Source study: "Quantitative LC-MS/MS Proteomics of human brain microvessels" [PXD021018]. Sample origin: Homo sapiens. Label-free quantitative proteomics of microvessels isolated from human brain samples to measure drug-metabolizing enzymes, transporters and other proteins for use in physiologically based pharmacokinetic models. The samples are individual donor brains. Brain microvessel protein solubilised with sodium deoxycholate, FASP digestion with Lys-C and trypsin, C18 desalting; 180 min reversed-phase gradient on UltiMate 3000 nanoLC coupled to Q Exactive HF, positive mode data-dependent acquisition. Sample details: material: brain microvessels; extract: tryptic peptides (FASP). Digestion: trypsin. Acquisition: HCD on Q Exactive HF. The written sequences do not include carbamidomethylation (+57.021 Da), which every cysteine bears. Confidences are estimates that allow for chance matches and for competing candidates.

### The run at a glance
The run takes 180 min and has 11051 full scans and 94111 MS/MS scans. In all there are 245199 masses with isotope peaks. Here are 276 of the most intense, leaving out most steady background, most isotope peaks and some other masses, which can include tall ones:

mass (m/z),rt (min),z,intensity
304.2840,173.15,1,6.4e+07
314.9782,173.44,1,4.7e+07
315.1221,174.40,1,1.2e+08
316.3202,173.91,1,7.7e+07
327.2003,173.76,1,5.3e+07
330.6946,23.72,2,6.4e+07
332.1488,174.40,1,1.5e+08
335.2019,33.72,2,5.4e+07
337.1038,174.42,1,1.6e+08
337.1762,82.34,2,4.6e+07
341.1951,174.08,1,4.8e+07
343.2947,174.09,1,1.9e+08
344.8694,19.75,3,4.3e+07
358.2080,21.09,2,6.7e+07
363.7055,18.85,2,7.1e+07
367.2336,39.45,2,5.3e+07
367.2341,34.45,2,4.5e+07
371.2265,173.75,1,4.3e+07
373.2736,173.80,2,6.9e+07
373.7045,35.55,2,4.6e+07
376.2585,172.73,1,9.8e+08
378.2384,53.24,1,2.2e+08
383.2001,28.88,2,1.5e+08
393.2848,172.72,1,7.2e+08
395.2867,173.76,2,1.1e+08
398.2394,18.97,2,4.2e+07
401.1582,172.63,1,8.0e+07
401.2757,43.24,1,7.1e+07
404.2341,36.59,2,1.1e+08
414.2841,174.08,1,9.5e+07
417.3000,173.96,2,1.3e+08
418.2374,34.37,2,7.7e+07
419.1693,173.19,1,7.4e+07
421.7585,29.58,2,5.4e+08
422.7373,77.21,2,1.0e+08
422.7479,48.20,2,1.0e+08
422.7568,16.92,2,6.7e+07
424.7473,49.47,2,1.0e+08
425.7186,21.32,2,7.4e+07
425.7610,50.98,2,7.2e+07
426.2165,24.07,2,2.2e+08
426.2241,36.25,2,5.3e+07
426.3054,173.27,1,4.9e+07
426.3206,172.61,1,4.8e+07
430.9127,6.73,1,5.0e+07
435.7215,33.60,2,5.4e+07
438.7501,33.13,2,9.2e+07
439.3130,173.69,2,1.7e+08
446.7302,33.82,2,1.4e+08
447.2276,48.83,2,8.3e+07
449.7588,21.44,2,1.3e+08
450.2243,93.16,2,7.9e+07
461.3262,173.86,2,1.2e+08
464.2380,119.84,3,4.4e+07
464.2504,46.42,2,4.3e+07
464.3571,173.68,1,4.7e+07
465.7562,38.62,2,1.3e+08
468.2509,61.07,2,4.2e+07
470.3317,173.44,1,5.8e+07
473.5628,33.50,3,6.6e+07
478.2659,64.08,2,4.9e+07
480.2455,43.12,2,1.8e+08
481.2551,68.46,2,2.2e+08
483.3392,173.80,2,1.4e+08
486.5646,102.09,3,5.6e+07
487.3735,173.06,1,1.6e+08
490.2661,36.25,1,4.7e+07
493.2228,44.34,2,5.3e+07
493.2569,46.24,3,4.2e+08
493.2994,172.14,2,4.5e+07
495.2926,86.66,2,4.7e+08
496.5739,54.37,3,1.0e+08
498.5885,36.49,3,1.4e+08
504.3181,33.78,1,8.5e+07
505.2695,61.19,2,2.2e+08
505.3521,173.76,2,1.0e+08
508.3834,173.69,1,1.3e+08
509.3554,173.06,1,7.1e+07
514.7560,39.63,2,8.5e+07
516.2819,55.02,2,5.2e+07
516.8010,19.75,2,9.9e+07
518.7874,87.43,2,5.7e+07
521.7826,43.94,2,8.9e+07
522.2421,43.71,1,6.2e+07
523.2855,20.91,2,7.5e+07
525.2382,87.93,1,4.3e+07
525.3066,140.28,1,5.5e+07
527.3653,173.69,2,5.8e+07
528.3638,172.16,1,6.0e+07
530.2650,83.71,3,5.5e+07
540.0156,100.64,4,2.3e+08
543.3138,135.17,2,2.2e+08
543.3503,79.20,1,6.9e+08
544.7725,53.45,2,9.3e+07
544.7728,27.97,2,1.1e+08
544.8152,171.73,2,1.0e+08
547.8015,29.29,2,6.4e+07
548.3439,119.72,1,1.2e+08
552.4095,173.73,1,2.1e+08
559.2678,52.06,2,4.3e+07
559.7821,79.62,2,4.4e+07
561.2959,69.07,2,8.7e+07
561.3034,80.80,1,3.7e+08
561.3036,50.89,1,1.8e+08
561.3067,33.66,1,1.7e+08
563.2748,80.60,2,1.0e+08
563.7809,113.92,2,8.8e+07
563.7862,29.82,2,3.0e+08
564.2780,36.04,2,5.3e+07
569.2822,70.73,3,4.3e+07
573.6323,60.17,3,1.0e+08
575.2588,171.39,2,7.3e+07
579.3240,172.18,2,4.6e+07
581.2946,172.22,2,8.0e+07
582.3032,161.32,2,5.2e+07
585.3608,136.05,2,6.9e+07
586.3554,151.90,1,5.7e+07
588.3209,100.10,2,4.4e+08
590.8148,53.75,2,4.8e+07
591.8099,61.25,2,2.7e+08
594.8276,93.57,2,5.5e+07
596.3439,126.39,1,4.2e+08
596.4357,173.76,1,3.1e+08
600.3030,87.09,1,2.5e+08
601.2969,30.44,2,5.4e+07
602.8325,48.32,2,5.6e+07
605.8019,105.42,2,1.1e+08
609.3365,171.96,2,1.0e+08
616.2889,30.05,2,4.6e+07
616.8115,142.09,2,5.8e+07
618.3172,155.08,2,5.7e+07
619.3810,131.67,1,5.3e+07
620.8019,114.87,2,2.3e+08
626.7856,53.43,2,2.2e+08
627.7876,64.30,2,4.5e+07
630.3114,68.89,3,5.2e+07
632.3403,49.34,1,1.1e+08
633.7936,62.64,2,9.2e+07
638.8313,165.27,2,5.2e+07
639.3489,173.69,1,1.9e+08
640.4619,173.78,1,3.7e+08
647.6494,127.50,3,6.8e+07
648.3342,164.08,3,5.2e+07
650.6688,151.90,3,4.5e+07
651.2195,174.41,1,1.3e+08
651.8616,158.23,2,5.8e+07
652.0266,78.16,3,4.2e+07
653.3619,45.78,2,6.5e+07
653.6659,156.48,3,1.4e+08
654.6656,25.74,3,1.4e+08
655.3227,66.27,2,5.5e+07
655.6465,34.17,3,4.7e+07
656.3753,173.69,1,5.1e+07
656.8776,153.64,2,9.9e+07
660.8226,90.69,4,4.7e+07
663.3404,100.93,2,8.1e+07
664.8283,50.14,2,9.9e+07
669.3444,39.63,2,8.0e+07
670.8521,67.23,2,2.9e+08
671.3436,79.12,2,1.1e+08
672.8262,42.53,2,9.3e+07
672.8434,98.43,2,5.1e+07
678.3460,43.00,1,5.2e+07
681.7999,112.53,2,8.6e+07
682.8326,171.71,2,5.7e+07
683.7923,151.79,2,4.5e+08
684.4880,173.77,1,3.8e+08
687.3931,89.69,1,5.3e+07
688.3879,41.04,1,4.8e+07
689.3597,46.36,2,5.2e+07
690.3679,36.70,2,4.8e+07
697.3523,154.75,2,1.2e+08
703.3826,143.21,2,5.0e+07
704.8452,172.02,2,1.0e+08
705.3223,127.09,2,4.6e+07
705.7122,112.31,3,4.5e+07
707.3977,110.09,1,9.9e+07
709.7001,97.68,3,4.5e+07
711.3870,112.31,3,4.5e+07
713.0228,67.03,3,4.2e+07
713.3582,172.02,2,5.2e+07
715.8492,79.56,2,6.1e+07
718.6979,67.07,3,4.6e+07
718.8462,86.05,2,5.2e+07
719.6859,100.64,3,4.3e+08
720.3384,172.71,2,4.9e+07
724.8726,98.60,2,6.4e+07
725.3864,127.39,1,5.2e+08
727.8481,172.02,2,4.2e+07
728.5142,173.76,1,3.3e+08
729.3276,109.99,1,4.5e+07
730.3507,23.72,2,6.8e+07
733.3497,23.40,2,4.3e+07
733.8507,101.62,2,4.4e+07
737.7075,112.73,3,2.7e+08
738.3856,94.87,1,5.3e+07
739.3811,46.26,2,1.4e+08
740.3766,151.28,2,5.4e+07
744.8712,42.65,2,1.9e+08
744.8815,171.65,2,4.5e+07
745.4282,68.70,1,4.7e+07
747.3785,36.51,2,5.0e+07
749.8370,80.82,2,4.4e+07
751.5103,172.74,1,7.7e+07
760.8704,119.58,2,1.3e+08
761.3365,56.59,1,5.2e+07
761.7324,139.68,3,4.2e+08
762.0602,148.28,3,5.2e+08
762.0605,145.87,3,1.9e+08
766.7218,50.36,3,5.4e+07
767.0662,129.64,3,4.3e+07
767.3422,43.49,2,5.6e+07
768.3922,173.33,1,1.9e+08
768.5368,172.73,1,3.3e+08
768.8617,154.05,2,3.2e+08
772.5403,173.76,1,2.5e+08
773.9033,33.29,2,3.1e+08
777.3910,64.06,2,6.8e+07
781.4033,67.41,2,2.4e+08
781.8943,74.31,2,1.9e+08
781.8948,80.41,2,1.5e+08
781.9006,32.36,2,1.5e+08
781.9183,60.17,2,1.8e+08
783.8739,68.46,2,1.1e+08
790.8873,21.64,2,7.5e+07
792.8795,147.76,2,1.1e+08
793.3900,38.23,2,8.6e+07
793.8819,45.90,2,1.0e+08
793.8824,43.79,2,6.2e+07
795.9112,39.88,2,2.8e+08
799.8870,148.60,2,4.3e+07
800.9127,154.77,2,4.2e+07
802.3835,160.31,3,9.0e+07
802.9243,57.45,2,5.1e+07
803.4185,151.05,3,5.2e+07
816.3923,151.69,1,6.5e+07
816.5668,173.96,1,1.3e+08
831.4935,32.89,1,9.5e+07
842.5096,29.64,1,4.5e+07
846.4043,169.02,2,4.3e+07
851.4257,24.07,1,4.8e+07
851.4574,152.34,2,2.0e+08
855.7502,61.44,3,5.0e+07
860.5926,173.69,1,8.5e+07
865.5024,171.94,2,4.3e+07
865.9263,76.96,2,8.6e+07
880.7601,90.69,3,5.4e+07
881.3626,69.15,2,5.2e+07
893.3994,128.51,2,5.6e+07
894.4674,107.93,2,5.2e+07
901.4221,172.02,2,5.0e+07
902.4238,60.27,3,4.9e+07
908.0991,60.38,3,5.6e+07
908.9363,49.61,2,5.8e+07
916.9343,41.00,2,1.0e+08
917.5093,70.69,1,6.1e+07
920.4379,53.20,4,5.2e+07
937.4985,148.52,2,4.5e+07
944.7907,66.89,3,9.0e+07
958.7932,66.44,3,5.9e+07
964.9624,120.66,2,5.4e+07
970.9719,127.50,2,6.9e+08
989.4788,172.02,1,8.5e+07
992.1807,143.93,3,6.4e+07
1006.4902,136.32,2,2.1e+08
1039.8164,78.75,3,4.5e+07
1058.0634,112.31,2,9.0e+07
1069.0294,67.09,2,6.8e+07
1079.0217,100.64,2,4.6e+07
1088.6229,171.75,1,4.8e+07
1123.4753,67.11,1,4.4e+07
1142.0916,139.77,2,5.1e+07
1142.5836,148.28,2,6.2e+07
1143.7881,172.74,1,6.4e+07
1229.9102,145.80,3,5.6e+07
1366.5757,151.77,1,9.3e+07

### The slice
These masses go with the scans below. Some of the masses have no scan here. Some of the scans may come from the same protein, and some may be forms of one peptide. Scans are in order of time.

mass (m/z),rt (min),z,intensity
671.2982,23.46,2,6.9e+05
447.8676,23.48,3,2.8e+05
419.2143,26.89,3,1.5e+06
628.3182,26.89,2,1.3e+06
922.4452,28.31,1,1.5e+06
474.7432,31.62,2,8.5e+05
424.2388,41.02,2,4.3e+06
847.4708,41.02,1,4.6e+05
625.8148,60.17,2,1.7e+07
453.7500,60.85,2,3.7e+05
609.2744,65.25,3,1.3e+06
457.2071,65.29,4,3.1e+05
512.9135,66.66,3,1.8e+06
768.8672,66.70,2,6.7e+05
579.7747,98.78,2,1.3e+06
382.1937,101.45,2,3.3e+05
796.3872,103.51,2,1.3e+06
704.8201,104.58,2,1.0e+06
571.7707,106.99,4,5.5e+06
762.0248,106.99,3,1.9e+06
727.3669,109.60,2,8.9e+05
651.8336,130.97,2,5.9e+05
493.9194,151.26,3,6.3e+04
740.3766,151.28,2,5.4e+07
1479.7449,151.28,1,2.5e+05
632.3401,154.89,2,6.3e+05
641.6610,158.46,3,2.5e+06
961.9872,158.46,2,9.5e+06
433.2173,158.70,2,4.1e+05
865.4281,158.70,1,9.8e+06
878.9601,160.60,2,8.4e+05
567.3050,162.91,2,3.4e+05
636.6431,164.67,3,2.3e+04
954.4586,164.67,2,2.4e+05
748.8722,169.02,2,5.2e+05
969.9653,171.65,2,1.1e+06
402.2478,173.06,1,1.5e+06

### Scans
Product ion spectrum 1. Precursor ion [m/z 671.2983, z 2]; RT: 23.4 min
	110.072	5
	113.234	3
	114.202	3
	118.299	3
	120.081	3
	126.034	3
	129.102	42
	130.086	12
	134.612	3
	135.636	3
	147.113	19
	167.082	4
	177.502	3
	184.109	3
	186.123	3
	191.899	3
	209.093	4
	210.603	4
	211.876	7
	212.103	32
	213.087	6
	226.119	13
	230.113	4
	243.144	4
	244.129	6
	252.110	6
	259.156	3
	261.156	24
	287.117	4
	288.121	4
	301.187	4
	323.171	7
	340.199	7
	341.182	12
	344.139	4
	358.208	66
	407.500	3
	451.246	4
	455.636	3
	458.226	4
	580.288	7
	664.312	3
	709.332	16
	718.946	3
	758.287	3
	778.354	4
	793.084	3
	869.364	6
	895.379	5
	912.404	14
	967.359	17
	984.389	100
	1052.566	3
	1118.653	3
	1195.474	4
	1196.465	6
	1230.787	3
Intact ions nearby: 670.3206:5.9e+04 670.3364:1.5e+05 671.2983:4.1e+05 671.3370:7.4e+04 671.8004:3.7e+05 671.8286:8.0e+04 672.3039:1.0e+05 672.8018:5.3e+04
Shortlist:
1. RFFEECDPNK 99%
Protein: SPARC-like protein 1 (SPARCL1, Q14515)
Annotated peaks:
120.081 → imm(F)
129.102 → y1-H2O
130.086 → y1-NH3
147.113 → y1
184.109 → internal-PN-CO
212.103 → internal-PN
213.087 → internal-DP
243.144 → y2-H2O
244.129 → y2-NH3
261.156 → y2
340.199 → y3-H2O
341.182 → y3-NH3
358.208 → y3
451.246 → b3
580.288 → b4
709.332 → b5
869.364 → b6
967.359 → b7-NH3
984.389 → b7
1195.474 → b9

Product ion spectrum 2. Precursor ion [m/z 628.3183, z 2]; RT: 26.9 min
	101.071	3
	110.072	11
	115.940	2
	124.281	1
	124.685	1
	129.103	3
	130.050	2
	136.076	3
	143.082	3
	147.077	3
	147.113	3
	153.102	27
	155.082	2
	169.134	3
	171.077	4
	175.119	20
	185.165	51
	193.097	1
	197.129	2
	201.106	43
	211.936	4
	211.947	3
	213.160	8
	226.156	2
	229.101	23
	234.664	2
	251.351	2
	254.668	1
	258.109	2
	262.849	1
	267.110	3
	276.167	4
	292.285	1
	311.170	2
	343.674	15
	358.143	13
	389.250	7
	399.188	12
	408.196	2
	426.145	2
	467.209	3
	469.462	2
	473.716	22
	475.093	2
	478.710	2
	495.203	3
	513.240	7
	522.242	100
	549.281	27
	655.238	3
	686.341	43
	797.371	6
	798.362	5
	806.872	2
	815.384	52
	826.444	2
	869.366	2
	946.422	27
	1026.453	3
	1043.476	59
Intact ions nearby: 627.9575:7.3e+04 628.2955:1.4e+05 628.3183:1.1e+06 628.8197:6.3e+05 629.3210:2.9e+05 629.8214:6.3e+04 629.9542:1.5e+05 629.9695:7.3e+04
Shortlist:
1. LVPMEHCITR 99%
Protein: SPARC-like protein 1 (SPARCL1, Q14515)
Annotated peaks:
110.072 → imm(H)
169.134 → internal-VP-CO
175.119 → y1
185.165 → a2
197.129 → internal-VP
201.106 → internal-PM-CO
213.160 → b2
229.101 → internal-PM
267.110 → internal-EH
276.167 → y2
343.674 → y5^2+
358.143 → internal-PME
389.250 → y3
399.188 → y6-H2O^2+
408.196 → y6^2+
473.716 → y7^2+
495.203 → internal-PMEH
513.240 → y8-H2O^2+
522.242 → y8^2+
549.281 → y4
655.238 → internal-PMEHC
686.341 → y5
797.371 → y6-H2O
798.362 → y6-NH3
815.384 → y6
946.422 → y7
1026.453 → y8-NH3
1043.476 → y8

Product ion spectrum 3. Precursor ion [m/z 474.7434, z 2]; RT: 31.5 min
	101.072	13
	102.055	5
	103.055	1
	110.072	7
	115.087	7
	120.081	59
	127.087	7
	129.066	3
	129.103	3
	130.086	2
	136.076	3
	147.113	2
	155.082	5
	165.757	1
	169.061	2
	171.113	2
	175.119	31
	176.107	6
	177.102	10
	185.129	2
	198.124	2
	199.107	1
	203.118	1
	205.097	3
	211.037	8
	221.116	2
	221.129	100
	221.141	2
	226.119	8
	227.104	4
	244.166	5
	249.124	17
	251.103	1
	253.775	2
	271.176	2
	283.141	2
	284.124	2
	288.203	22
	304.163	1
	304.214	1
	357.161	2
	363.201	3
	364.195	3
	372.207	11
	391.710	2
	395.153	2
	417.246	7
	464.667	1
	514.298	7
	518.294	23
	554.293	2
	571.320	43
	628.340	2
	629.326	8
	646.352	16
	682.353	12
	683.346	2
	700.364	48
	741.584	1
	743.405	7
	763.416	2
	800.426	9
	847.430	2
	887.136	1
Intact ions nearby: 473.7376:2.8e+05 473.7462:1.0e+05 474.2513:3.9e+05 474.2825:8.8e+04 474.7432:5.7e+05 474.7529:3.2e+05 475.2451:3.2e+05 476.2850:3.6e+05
Shortlist:
1. TFEGPEIR 99%
Protein: Collagen alpha-1(XIV) chain (COL14A1, Q05707)
Annotated peaks:
102.055 → imm(E)
120.081 → imm(F)
127.087 → internal-GP-CO
155.082 → internal-GP
175.119 → y1
199.107 → internal-PE-CO
221.129 → a2
227.104 → internal-PE
249.124 → b2
271.176 → y2-NH3
284.124 → internal-EGP
288.203 → y2
417.246 → y3
514.298 → y4
554.293 → y5-NH3
571.320 → y5
682.353 → y6-H2O
700.364 → y6
847.430 → y7

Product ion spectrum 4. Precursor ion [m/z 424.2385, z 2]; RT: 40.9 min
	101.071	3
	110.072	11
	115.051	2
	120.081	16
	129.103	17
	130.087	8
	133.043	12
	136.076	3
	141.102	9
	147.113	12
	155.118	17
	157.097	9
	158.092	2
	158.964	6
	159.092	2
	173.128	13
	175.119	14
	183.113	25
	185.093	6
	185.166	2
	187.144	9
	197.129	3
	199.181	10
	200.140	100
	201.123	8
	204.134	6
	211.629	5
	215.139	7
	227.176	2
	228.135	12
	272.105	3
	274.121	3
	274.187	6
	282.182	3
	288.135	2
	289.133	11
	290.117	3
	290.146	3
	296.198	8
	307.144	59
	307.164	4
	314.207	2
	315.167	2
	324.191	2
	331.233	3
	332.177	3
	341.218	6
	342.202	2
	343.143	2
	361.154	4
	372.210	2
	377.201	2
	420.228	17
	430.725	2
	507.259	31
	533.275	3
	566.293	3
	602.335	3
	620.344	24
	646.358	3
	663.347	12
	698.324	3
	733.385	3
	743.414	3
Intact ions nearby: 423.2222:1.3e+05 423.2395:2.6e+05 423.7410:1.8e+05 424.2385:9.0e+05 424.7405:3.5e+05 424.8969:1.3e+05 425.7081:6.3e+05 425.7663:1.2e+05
Shortlist:
1. NLLSICK 99%
Protein: Myelin proteolipid protein (PLP1, P60201)
Annotated peaks:
129.103 → y1-H2O
130.087 → y1-NH3
133.043 → imm(C(cam))
147.113 → y1
173.128 → internal-LS-CO
183.113 → internal-LS-H2O
199.181 → internal-LL-CO
200.140 → a2
201.123 → internal-LS
227.176 → internal-LL
228.135 → b2
274.121 → internal-IC
289.133 → y2-H2O
290.117 → y2-NH3
296.198 → internal-LLS-H2O
307.144 → y2
314.207 → internal-LLS
324.191 → b3-NH3
341.218 → b3
343.143 → internal-SIC-H2O
361.154 → internal-SIC
420.228 → y3
507.259 → y4
602.335 → y5-H2O
620.344 → y5

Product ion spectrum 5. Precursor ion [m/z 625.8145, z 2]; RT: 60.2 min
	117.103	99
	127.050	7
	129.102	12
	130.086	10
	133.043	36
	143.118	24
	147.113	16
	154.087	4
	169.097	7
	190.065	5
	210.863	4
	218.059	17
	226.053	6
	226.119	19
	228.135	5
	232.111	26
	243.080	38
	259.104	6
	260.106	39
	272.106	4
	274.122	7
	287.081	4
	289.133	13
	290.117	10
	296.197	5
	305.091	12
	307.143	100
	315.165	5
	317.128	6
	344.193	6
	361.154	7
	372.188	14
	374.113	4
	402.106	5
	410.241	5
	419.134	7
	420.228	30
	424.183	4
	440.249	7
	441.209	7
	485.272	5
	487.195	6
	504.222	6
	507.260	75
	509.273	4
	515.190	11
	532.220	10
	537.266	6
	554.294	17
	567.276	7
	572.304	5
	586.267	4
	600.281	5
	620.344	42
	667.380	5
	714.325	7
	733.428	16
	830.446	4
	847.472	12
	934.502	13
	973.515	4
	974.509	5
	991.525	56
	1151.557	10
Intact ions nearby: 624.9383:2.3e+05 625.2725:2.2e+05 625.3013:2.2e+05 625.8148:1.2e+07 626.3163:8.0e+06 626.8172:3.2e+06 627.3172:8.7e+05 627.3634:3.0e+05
Against scan 4, the neutral mass is about 403.15 Da heavier. The peaks in common include scan 4's y1, y2, y3, y4 and y5.
Shortlist:
1. VCGSNLLSICK 99%
Protein: Myelin proteolipid protein (PLP1, P60201)
Annotated peaks:
129.102 → y1-H2O
130.086 → y1-NH3
133.043 → imm(C(cam))
147.113 → y1
190.065 → internal-CG-CO
218.059 → internal-CG
228.135 → internal-NL
232.111 → a2
259.104 → internal-GSN
260.106 → b2
274.122 → internal-IC
287.081 → internal-CGS-H2O
289.133 → a3
290.117 → y2-NH3
305.091 → internal-CGS
307.143 → y2
315.165 → internal-SNL
317.128 → b3
361.154 → internal-SIC
372.188 → internal-GSNL
419.134 → internal-CGSN
420.228 → y3
507.260 → y4
567.276 → y10-H2O^2+
620.344 → y5
733.428 → y6
830.446 → y7-NH3
847.472 → y7
934.502 → y8
973.515 → y9-H2O
974.509 → y9-H2O isotope
991.525 → y9
1151.557 → y10

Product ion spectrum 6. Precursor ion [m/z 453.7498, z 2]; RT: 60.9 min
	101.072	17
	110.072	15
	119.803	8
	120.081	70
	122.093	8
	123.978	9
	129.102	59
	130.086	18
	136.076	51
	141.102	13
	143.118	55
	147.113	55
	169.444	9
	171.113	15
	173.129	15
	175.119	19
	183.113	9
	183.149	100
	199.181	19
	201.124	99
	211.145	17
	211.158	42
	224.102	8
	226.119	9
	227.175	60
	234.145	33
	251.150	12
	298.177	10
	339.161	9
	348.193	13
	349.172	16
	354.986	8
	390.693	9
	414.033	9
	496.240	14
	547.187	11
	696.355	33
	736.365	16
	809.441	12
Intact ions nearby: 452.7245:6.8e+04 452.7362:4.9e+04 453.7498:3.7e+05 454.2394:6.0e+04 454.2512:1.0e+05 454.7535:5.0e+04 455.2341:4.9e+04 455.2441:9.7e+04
Shortlist:
1. PLSLFDSK 99%
Protein: Rab3 GTPase-activating protein non-catalytic subunit (RAB3GAP2, Q9H2M9)
Annotated peaks:
120.081 → imm(F)
129.102 → y1-H2O
130.086 → y1-NH3
147.113 → y1
183.149 → a2
211.145 → b2
234.145 → y2
298.177 → b3
348.193 → internal-SLF
349.172 → y3
496.240 → y4
696.355 → y6
809.441 → y7

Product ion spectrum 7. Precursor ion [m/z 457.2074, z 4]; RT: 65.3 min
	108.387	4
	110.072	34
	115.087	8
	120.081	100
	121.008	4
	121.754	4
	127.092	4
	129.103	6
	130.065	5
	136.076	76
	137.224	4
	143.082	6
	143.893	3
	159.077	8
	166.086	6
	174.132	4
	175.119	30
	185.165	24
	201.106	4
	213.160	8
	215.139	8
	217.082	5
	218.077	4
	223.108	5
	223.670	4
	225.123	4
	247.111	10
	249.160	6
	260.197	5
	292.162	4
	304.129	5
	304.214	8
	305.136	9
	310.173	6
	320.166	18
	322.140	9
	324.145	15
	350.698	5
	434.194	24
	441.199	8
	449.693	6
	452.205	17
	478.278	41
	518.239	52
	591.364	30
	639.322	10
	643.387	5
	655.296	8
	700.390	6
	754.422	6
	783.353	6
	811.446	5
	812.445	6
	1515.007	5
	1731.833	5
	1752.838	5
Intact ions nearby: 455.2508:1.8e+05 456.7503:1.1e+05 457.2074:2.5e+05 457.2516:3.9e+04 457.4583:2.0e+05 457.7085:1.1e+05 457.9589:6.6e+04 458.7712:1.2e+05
Shortlist:
1. HWQFSELDQHPMDR 99%
Protein: SPARC-like protein 1 (SPARCL1, Q14515)
Annotated peaks:
110.072 → imm(H)
120.081 → imm(F)
175.119 → y1
217.082 → internal-SE
324.145 → b2
434.194 → b3-H2O
449.693 → y7^2+
452.205 → b3
518.239 → y4
655.296 → y5
783.353 → y6

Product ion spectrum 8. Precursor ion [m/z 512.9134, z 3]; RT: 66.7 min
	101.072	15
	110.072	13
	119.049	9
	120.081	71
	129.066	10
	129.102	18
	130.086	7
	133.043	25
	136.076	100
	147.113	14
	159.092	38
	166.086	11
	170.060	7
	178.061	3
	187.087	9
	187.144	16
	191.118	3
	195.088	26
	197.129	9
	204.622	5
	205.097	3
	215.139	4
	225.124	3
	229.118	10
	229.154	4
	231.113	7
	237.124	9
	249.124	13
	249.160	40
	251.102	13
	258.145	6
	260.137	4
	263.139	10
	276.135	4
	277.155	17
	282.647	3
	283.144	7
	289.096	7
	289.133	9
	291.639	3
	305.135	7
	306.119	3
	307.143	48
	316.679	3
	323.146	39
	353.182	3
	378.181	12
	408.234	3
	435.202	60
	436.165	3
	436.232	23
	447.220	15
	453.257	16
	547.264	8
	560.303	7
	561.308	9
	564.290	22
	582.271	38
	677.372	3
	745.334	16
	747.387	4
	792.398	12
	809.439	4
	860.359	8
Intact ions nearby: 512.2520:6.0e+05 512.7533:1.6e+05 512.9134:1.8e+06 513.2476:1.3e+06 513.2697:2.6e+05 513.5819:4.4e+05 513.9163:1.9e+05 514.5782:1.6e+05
Shortlist:
1. GHQLQLDYFGACK 99%
Protein: SPARC-like protein 1 (SPARCL1, Q14515)
Annotated peaks:
101.072 → imm(Q)
110.072 → imm(H)
120.081 → imm(F)
129.066 → internal-GA
129.102 → y1-H2O
130.086 → y1-NH3
133.043 → imm(C(cam))
136.076 → imm(Y)
147.113 → y1
195.088 → b2
205.097 → internal-FG
229.118 → internal-LD
276.135 → internal-FGA
282.647 → b5^2+
289.096 → internal-GAC
289.133 → y2-H2O
291.639 → y5^2+
305.135 → b3-H2O
306.119 → b3-NH3
307.143 → y2
323.146 → b3
378.181 → y3
408.234 → a4
435.202 → y4
436.165 → internal-FGAC
436.232 → b4
547.264 → b5-NH3
564.290 → b5
582.271 → y5
677.372 → b6
745.334 → y6
792.398 → b7
860.359 → y7

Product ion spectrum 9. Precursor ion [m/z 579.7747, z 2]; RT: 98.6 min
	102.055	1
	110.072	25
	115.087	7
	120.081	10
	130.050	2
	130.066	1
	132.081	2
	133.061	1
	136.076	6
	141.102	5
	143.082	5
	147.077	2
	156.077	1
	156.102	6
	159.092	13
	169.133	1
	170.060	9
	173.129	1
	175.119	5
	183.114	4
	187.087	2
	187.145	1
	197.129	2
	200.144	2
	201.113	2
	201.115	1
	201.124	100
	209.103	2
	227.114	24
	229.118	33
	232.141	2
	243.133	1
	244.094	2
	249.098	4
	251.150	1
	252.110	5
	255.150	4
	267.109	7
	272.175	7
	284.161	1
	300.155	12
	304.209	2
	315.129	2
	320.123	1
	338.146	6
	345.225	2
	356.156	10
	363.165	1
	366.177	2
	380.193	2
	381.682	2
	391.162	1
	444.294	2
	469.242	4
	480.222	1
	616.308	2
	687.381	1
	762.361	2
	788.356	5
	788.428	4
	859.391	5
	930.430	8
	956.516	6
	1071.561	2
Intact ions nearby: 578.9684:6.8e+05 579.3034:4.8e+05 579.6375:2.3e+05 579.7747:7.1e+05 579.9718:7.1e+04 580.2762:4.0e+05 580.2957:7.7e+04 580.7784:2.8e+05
Shortlist:
1. DIAAGDFIEHA 99%
Protein: Guanylate kinase (GUK1, Q16774)
Annotated peaks:
102.055 → imm(E)
110.072 → imm(H)
115.087 → internal-AA-CO
120.081 → imm(F)
143.082 → internal-AA
201.124 → a2
209.103 → y2-H2O
227.114 → y2
229.118 → b2
243.133 → internal-IE
244.094 → internal-AGD
249.098 → internal-EH-H2O
267.109 → internal-EH
300.155 → b3
315.129 → internal-AAGD
320.123 → internal-GDF
338.146 → y3-H2O
356.156 → y3
380.193 → internal-IEH
391.162 → internal-AGDF
469.242 → y4
616.308 → y5
788.356 → y7
859.391 → y8
930.430 → y9

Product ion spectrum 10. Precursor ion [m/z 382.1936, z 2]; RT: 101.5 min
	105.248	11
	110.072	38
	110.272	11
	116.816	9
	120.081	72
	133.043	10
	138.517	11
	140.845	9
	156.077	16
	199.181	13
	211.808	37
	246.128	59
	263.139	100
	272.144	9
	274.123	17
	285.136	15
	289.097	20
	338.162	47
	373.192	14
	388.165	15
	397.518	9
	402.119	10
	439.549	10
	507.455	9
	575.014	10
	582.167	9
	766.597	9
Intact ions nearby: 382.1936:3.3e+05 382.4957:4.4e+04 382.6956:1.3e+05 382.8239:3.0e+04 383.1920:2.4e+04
Shortlist:
1. CLVGAPF 85%
Protein: Myelin proteolipid protein (PLP1, P60201)
Annotated peaks:
120.081 → imm(F)
133.043 → a1
246.128 → a2
263.139 → y2
274.123 → b2
373.192 → b3

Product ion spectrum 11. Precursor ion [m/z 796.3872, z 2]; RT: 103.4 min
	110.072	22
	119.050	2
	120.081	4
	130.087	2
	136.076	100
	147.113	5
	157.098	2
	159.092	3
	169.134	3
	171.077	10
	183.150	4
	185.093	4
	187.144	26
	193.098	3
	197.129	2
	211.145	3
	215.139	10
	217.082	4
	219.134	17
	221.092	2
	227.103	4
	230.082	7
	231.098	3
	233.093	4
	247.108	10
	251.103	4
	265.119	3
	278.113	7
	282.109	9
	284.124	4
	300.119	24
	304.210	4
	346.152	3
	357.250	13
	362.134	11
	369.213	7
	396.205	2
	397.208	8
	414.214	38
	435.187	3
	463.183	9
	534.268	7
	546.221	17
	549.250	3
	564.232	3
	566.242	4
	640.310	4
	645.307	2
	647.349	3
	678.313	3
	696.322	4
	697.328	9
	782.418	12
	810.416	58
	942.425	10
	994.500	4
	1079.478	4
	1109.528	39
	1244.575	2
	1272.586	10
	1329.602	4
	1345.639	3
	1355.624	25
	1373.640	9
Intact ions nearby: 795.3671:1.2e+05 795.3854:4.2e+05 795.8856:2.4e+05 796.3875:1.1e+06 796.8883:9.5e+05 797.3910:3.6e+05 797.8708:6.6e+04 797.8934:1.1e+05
Shortlist:
1. YLHPEGLPSDYTIS 99%
Protein: Collagen alpha-1(XIV) chain (COL14A1, Q05707)
Annotated peaks:
110.072 → imm(H)
136.076 → imm(Y)
157.098 → internal-PS-CO
183.150 → internal-LP-CO
185.093 → internal-PS
187.144 → internal-TI-CO
197.129 → internal-TI-H2O
211.145 → internal-LP
215.139 → internal-TI
219.134 → y2
227.103 → internal-PE
247.108 → internal-YT-H2O
265.119 → internal-YT
282.109 → internal-PSD-H2O
284.124 → internal-PEG
300.119 → internal-PSD
396.205 → b3-H2O
397.208 → internal-PEGL
414.214 → b3
463.183 → internal-PSDY
564.232 → internal-PSDYT
640.310 → b5
678.313 → b12-H2O^2+
697.328 → b6
782.418 → a7
810.416 → b7
994.500 → b9
1109.528 → b10
1272.586 → b11
1345.639 → a12
1355.624 → b12-H2O
1373.640 → b12

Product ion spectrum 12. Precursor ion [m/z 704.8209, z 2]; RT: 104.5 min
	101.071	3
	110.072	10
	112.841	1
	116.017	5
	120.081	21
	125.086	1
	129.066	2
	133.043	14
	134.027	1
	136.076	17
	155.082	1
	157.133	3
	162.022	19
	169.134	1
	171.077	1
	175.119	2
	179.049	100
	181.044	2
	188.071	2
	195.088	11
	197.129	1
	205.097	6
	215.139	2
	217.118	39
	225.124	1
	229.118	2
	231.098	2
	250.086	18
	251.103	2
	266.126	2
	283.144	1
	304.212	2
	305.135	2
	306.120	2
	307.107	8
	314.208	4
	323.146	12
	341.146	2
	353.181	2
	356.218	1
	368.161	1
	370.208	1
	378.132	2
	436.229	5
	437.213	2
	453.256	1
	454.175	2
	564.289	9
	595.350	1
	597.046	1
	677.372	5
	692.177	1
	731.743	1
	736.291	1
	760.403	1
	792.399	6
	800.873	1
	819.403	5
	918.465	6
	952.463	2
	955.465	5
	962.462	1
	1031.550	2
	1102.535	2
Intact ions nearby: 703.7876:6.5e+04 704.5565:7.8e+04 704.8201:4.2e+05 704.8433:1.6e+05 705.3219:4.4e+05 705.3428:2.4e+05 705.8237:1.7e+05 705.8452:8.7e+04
Against scan 8, the neutral mass is about 128.09 Da lighter. The peaks in common include scan 8's b2, b3, b4, b5, b6 and b7. Moved by the same mass: that scan's y2 to 179.049 (y1 here), y3 to 250.086 (y2 here), y4 to 307.107 (y3 here), y5 to 454.175 (y4 here).
Shortlist:
1. GHQLQLDYFGAC 99%
Protein: SPARC-like protein 1 (SPARCL1, Q14515)
Annotated peaks:
101.071 → imm(Q)
110.072 → imm(H)
120.081 → imm(F)
129.066 → internal-GA
133.043 → imm(C(cam))
136.076 → imm(Y)
179.049 → y1
195.088 → b2
205.097 → internal-FG
229.118 → internal-LD
250.086 → y2
266.126 → internal-HQ
305.135 → b3-H2O
306.120 → b3-NH3
307.107 → y3
323.146 → b3
368.161 → internal-YFG
370.208 → internal-QLQ
436.229 → b4
454.175 → y4
564.289 → b5
677.372 → b6
792.399 → b7
955.465 → b8
1102.535 → b9

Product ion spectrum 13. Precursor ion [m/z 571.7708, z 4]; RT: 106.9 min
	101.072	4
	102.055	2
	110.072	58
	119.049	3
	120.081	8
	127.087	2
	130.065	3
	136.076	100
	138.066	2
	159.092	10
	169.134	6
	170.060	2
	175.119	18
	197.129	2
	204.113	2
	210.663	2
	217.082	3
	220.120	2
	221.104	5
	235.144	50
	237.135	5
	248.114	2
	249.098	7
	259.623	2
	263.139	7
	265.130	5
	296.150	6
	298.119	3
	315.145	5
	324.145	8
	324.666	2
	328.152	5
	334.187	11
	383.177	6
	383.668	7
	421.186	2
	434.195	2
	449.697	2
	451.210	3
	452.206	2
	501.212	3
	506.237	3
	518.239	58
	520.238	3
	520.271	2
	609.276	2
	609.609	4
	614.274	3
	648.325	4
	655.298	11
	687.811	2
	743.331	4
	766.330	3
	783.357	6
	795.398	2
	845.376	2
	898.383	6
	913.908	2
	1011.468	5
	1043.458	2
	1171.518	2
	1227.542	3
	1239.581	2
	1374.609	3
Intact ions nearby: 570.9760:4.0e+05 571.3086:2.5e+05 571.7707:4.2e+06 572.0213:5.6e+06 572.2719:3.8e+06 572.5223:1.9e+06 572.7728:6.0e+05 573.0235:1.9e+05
Relative to scan 7, the neutral mass is about 458.25 Da heavier. Shared peaks include that scan's y1, y4, y5, y6 and y7^2+.
Shortlist:
1. VYPVHWQFSELDQHPMDR 99%
Protein: SPARC-like protein 1 (SPARCL1, Q14515)
Annotated peaks:
101.072 → imm(Q)
102.055 → imm(E)
110.072 → imm(H)
120.081 → imm(F)
136.076 → imm(Y)
159.092 → imm(W)
169.134 → internal-PV-CO
175.119 → y1
197.129 → internal-PV
217.082 → internal-SE
235.144 → a2
237.135 → internal-VH
259.623 → y4^2+
263.139 → b2
296.150 → internal-HW-CO
315.145 → internal-WQ
324.145 → internal-HW
328.152 → y5^2+
334.187 → internal-PVH
383.177 → y6-H2O^2+
383.668 → y6-NH3^2+
421.186 → y3
449.697 → y7^2+
452.206 → internal-HWQ
501.212 → y4-NH3
506.237 → y8^2+
518.239 → y4
609.276 → y14^3+
609.609 → y14^3+ isotope
614.274 → y10^2+
648.325 → internal-PVHWQ
655.298 → y5
687.811 → y11^2+
743.331 → y12-NH3^2+
766.330 → y6-NH3
783.357 → y6
795.398 → internal-PVHWQF
898.383 → y7
1011.468 → y8
1227.542 → y10
1374.609 → y11

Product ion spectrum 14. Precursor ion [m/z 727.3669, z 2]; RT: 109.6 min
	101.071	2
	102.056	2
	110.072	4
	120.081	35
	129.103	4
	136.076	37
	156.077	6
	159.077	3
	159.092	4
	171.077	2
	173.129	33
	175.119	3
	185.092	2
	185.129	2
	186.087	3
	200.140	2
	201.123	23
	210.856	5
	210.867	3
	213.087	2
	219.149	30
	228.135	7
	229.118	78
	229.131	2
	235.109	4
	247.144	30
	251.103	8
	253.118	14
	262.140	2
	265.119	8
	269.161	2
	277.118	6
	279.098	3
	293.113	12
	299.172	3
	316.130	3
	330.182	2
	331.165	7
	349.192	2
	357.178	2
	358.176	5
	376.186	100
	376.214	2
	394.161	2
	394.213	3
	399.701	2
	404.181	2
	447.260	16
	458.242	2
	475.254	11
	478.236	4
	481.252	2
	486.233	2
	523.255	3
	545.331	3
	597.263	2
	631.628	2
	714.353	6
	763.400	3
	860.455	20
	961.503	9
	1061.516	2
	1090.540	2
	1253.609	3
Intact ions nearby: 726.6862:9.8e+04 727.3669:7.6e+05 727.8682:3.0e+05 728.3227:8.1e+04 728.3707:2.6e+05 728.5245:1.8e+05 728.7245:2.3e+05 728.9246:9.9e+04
Shortlist:
1. SIYETPSMGLLDK 85%
Protein: Eukaryotic translation initiation factor 3 subunit B (EIF3B, P55884)
Annotated peaks:
102.056 → imm(E)
129.103 → y1-H2O
136.076 → imm(Y)
173.129 → a2
201.123 → b2
262.140 → y2
316.130 → internal-PSM
394.161 → internal-YET
481.252 → y9^2+
545.331 → y5
763.400 → y7
860.455 → y8
961.503 → y9
1090.540 → y10
1253.609 → y11

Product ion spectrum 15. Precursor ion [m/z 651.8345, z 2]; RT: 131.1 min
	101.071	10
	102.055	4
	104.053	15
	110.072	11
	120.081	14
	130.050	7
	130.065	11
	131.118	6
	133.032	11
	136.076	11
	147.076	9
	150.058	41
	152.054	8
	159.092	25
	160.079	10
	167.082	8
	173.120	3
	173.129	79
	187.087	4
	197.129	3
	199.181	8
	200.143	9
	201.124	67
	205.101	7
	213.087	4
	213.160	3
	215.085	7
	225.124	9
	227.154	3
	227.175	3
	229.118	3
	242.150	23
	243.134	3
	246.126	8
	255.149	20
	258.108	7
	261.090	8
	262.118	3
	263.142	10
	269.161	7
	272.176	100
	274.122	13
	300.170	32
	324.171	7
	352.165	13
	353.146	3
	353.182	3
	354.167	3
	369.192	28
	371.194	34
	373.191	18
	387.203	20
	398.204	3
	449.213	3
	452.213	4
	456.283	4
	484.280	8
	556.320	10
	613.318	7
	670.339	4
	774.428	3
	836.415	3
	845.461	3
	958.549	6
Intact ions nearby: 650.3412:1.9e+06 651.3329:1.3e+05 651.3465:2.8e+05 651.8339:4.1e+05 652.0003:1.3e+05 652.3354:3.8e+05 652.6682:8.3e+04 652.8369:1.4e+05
Shortlist:
1. LQEIEGPSVSIM 99%
Protein: Collagen alpha-1(XIV) chain (COL14A1, Q05707)
Annotated peaks:
101.071 → imm(Q)
102.055 → imm(E)
104.053 → imm(M)
150.058 → y1
225.124 → b2-NH3
242.150 → b2
263.142 → y2
353.182 → b3-H2O
354.167 → b3-NH3
371.194 → b3
456.283 → a4
484.280 → b4
613.318 → b5
670.339 → b6
836.415 → b8-H2O

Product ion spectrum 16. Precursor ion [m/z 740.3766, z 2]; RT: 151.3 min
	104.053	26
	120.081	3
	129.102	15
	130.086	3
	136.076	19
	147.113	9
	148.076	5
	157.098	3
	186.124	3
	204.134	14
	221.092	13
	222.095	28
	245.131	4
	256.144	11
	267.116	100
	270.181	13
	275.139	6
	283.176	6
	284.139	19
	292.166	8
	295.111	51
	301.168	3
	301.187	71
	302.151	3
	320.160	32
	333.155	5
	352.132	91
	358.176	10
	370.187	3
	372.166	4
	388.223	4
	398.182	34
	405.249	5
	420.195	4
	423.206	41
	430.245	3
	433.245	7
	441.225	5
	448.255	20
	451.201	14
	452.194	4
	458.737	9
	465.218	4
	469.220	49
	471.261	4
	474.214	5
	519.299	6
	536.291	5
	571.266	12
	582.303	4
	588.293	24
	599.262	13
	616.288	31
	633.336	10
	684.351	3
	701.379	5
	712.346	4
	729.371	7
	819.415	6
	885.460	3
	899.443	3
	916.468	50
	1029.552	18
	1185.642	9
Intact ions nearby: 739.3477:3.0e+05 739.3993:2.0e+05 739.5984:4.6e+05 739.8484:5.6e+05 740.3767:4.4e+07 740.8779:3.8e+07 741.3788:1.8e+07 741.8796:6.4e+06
Shortlist:
1. MYGVLPWNAFPGK 99%
Protein: Myelin proteolipid protein (PLP1, P60201)
Annotated peaks:
104.053 → imm(M)
120.081 → imm(F)
129.102 → y1-H2O
130.086 → y1-NH3
136.076 → imm(Y)
147.113 → y1
157.098 → internal-GV
186.124 → y2-H2O
204.134 → y2
221.092 → internal-YG
256.144 → internal-PW-CO
267.116 → a2
270.181 → internal-GVL
283.176 → y3-H2O
284.139 → internal-PW
295.111 → b2
301.187 → y3
302.151 → internal-FPG
320.160 → internal-YGV
333.155 → internal-NAF
352.132 → b3
372.166 → internal-WNA
398.182 → internal-PWN
423.206 → a4
430.245 → y4-H2O
433.245 → internal-YGVL
448.255 → y4
451.201 → b4
458.737 → y8^2+
469.220 → internal-PWNA
616.288 → internal-PWNAF
633.336 → y6
819.415 → y7
899.443 → y8-NH3
916.468 → y8
1029.552 → y9
1185.642 → y11

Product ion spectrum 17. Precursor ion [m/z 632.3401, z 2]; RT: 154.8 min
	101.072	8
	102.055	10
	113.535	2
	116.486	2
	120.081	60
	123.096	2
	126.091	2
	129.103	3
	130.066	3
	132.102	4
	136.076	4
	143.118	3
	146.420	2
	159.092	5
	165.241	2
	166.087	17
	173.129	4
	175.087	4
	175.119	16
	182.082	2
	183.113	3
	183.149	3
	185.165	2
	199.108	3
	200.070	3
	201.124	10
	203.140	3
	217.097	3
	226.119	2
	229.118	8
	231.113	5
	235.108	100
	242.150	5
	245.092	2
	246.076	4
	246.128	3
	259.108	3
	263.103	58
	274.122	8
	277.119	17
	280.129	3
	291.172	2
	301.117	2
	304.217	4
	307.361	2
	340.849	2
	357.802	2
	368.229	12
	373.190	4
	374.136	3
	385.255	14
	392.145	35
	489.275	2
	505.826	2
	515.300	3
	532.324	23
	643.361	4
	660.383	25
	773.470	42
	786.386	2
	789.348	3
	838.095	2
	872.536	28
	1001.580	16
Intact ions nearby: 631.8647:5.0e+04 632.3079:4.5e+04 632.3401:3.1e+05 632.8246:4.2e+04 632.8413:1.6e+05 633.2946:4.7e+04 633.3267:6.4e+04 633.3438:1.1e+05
Shortlist:
1. DFEVIQFPLR 99%
Protein: SPARC-like protein 1 (SPARCL1, Q14515)
Annotated peaks:
101.072 → imm(Q)
102.055 → imm(E)
120.081 → imm(F)
175.119 → y1
201.124 → internal-EV-CO
229.118 → internal-EV
235.108 → a2
242.150 → internal-IQ
245.092 → b2-H2O
259.108 → internal-FE-H2O
263.103 → b2
277.119 → internal-FE
368.229 → y3-NH3
374.136 → b3-H2O
385.255 → y3
392.145 → b3
515.300 → y4-NH3
532.324 → y4
643.361 → y5-NH3
660.383 → y5
773.470 → y6
872.536 → y7
1001.580 → y8

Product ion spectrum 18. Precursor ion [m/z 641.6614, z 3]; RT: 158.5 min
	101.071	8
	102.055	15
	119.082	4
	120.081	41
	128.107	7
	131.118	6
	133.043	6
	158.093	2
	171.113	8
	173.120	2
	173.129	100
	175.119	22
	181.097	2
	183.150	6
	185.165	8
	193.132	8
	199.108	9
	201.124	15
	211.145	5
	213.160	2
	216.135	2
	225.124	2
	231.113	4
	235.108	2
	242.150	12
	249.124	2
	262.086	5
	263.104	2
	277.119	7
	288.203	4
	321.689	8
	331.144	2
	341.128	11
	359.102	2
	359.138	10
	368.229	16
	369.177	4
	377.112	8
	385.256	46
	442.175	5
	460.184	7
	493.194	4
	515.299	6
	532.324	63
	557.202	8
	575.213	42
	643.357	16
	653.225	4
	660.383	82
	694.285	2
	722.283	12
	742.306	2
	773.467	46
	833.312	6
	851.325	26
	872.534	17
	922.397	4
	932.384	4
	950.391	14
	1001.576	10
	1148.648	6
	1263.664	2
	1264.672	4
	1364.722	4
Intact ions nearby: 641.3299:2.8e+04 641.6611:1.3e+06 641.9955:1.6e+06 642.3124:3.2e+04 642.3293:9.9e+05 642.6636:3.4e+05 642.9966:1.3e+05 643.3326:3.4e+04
Relative to scan 17, the neutral mass is about 659.30 Da heavier. The peaks in common include that scan's y1, y3, y4, y5, y6, y7 and y8. Moved by the same mass: that scan's b2 to 922.397 (b8 here).
Shortlist:
1. SIPTCTDFEVIQFPLR 99%
Protein: SPARC-like protein 1 (SPARCL1, Q14515)
Annotated peaks:
101.071 → imm(Q)
102.055 → imm(E)
120.081 → imm(F)
133.043 → imm(C(cam))
158.093 → y1-NH3
171.113 → internal-PT-CO
173.129 → a2
175.119 → y1
181.097 → internal-PT-H2O
183.150 → internal-IP-CO
185.165 → internal-VI-CO
193.132 → y3^2+
199.108 → internal-PT
201.124 → b2
211.145 → internal-IP
213.160 → internal-VI
235.108 → internal-DF-CO
242.150 → internal-IQ
249.124 → internal-FE-CO
262.086 → internal-TC
263.104 → internal-DF
277.119 → internal-FE
288.203 → y2
341.128 → internal-PTC-H2O
359.102 → internal-CTD-H2O
359.138 → internal-PTC
368.229 → y3-NH3
377.112 → internal-CTD
385.256 → y3
460.184 → internal-PTCT
493.194 → internal-TDFE
515.299 → y4-NH3
532.324 → y4
575.213 → internal-PTCTD
643.357 → y5-NH3
660.383 → y5
722.283 → internal-PTCTDF
773.467 → y6
872.534 → y7
922.397 → b8
1001.576 → y8
1148.648 → y9
1263.664 → y10
1364.722 → y11

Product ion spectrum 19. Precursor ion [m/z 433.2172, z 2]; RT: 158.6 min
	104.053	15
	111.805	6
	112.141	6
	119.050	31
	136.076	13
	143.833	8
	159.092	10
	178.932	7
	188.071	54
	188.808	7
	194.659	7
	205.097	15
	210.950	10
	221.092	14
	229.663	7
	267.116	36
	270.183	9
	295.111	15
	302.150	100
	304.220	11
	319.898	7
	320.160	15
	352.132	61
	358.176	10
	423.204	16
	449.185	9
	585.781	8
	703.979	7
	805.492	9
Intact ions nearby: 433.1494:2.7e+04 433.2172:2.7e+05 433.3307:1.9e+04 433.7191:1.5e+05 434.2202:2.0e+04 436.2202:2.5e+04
Compared with scan 16, this peptide measures about 614.32 Da lighter. Recurring here: that scan's b2 and b3. Moved by the same mass: that scan's y7 to 205.097 (y1 here), y8 to 302.150 (y2 here).
Shortlist:
1. MYGVLPW 95%
Protein: Myelin proteolipid protein (PLP1, P60201)
Annotated peaks:
104.053 → imm(M)
136.076 → imm(Y)
159.092 → imm(W)
205.097 → y1
221.092 → internal-YG
267.116 → a2
270.183 → internal-GVL
295.111 → b2
302.150 → y2
320.160 → internal-YGV
352.132 → b3

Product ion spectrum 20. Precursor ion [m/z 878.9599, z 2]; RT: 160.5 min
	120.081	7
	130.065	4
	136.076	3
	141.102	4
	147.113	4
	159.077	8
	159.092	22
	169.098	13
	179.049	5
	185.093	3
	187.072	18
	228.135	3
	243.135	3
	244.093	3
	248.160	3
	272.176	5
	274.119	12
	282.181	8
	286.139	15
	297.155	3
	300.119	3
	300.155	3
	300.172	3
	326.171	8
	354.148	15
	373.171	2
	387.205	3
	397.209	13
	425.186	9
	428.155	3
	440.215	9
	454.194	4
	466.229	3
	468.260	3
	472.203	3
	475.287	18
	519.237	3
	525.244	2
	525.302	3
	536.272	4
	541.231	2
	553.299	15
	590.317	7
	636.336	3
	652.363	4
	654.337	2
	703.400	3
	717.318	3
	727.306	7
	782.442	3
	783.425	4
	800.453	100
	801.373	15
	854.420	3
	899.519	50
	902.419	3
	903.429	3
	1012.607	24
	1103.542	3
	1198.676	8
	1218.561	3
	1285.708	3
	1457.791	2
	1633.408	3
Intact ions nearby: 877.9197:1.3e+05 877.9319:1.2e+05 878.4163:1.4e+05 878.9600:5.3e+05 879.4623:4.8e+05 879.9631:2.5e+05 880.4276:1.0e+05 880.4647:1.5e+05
Shortlist:
1. GELGDSWIVPLDNLTK 99%
Protein: Podocalyxin (PODXL, O00592)
Annotated peaks:
147.113 → y1
159.077 → a2
159.092 → imm(W)
187.072 → b2
228.135 → internal-NL
243.135 → internal-EL
248.160 → y2
272.176 → internal-WI-CO
274.119 → internal-SW
286.139 → internal-LGD
300.155 → b3
300.172 → internal-WI
326.171 → internal-PLD
373.171 → internal-LGDS
387.205 → internal-SWI
440.215 → internal-PLDN
454.194 → b5-H2O
472.203 → b5
475.287 → y4
541.231 → b6-H2O
553.299 → internal-PLDNL
590.317 → y5
703.400 → y6
727.306 → b7-H2O
782.442 → y7-H2O
783.425 → y7-NH3
800.453 → y7
899.519 → y8
1012.607 → y9
1198.676 → y10
1285.708 → y11

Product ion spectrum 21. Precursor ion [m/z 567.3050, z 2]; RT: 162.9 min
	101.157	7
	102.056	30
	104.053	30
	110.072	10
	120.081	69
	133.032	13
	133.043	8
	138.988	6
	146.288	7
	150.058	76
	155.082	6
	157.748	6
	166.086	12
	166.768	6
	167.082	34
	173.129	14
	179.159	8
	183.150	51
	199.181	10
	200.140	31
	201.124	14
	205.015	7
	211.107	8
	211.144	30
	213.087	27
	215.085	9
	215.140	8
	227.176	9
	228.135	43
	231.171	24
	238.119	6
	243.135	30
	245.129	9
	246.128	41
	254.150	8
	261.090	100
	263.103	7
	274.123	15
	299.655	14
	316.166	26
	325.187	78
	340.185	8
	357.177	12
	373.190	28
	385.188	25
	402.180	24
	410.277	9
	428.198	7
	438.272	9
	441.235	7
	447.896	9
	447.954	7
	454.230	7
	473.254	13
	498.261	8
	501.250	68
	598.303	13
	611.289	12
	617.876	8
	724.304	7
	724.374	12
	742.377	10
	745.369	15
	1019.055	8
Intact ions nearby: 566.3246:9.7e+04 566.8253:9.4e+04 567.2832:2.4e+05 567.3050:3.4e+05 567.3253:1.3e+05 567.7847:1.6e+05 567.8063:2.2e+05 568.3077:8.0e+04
Shortlist:
1. CLVGAPFASLV 99%
Protein: Myelin proteolipid protein (PLP1, P60201)
Annotated peaks:
120.081 → imm(F)
133.043 → a1
228.135 → internal-VGA
231.171 → y2
246.128 → a2
274.123 → b2
316.166 → internal-APF
325.187 → internal-VGAP
373.190 → b3
473.254 → a5
501.250 → b5
598.303 → b6
745.369 → b7

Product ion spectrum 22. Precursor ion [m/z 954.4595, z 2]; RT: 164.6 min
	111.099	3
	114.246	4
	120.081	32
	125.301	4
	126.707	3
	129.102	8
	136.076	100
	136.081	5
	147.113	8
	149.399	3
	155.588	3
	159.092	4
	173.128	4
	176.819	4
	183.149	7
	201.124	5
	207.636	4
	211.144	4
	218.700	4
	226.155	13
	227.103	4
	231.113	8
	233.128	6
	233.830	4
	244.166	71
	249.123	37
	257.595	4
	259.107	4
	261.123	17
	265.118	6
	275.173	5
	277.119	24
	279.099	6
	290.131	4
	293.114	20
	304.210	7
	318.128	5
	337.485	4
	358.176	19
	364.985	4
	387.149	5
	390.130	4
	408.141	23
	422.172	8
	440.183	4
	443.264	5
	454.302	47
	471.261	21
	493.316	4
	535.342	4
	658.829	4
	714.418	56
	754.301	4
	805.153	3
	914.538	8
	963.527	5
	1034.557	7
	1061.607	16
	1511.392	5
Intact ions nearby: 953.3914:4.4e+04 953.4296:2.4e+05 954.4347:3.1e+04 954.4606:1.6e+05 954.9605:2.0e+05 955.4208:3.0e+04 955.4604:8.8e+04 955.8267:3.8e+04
Shortlist:
1. EFYEDYFSIPYPLPK 99%
Protein: Endoplasmic reticulum aminopeptidase 1 (ERAP1, Q9NZ08)
Annotated peaks:
120.081 → imm(F)
129.102 → y1-H2O
136.076 → imm(Y)
147.113 → y1
173.128 → internal-SI-CO
183.149 → internal-IP-CO
201.124 → internal-SI
211.144 → internal-IP
226.155 → y2-H2O
233.128 → internal-PY-CO
244.166 → y2
249.123 → a2
259.107 → b2-H2O
261.123 → internal-PY
265.118 → internal-YE-CO
277.119 → b2
279.099 → internal-DY
293.114 → internal-YE
358.176 → internal-PYP
390.130 → internal-YED-H2O
408.141 → internal-YED
422.172 → b3-H2O
440.183 → b3
454.302 → y4
471.261 → internal-IPYP
714.418 → y6
914.538 → y8
1061.607 → y9

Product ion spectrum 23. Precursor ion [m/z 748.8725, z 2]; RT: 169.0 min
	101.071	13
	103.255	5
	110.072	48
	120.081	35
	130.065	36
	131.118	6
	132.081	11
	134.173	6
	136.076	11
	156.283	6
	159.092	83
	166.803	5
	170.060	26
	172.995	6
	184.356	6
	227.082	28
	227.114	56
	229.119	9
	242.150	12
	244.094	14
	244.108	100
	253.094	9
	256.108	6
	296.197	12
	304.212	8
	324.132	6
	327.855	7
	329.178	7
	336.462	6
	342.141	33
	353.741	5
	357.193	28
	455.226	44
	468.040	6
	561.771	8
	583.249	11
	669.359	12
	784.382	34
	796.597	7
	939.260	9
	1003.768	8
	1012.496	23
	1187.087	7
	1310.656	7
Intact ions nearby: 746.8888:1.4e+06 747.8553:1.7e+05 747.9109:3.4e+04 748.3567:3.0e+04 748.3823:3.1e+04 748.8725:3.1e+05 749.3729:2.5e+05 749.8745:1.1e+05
Shortlist:
1. WGLQDIDTIIDHA 99%
Protein: Rab3 GTPase-activating protein non-catalytic subunit (RAB3GAP2, Q9H2M9)
Annotated peaks:
101.071 → imm(Q)
110.072 → imm(H)
159.092 → imm(W)
227.114 → y2
229.119 → internal-DI
242.150 → internal-LQ
244.094 → internal-QD
244.108 → b2
253.094 → internal-DH
324.132 → y3-H2O
342.141 → y3
357.193 → b3
455.226 → y4
561.771 → y10-H2O^2+
583.249 → b5-NH3
669.359 → y6
784.382 → y7
1012.496 → y9
1310.656 → y12

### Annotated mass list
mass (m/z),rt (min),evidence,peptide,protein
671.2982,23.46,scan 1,RFFEECDPNK,SPARCL1
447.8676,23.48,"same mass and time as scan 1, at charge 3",RFFEECDPNK,SPARCL1
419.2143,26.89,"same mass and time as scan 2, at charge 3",LVPMEHCITR,SPARCL1
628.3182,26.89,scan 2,LVPMEHCITR,SPARCL1
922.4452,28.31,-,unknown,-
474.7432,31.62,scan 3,TFEGPEIR,COL14A1
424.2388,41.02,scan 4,NLLSICK,PLP1
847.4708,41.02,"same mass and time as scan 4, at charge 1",NLLSICK,PLP1
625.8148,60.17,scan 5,VCGSNLLSICK,PLP1
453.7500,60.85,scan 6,PLSLFDSK,RAB3GAP2
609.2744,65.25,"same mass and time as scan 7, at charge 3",HWQFSELDQHPMDR,SPARCL1
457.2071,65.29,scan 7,HWQFSELDQHPMDR,SPARCL1
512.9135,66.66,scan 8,GHQLQLDYFGACK,SPARCL1
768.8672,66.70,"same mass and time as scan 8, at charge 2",GHQLQLDYFGACK,SPARCL1
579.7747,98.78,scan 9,DIAAGDFIEHA,GUK1
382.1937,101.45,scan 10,CLVGAPF,PLP1
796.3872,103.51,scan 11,YLHPEGLPSDYTIS,COL14A1
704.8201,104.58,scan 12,GHQLQLDYFGAC,SPARCL1
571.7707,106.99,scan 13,VYPVHWQFSELDQHPMDR,SPARCL1
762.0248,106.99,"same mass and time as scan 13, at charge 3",VYPVHWQFSELDQHPMDR,SPARCL1
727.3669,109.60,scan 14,SIYETPSMGLLDK,EIF3B
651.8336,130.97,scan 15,LQEIEGPSVSIM,COL14A1
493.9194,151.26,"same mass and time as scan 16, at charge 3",MYGVLPWNAFPGK,PLP1
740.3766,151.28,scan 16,MYGVLPWNAFPGK,PLP1
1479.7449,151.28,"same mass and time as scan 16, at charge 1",MYGVLPWNAFPGK,PLP1
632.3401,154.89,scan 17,DFEVIQFPLR,SPARCL1
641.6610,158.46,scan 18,SIPTCTDFEVIQFPLR,SPARCL1
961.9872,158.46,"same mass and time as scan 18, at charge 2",SIPTCTDFEVIQFPLR,SPARCL1
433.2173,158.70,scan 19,MYGVLPW,PLP1
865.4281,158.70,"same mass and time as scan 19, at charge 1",MYGVLPW,PLP1
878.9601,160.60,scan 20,GELGDSWIVPLDNLTK,PODXL
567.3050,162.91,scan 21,CLVGAPFASLV,PLP1
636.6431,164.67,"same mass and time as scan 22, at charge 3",EFYEDYFSIPYPLPK,ERAP1
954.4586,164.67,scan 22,EFYEDYFSIPYPLPK,ERAP1
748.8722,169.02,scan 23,WGLQDIDTIIDHA,RAB3GAP2
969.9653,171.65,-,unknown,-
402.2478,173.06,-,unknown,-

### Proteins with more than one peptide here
- Scans 1, 2, 7, 8, 12, 13, 17 and 18: 8 peptides of SPARC-like protein 1 (SPARCL1, Q14515). These scans cover residues 498-526, 589-606 and 620-638 of its 664 residues.
- Scans 3, 11 and 15: 3 peptides of Collagen alpha-1(XIV) chain (COL14A1, Q05707). These scans cover residues 991-1002, 1276-1289 and 1343-1350 of its 1796 residues.
- Scans 4, 5, 10, 16, 19 and 21: 6 peptides of Myelin proteolipid protein (PLP1, P60201). These scans cover residues 10-20 and 206-229 of its 277 residues.
- Scans 6 and 23: 2 peptides of Rab3 GTPase-activating protein non-catalytic subunit (RAB3GAP2, Q9H2M9). These scans cover residues 256-268 and 1178-1185 of its 1393 residues.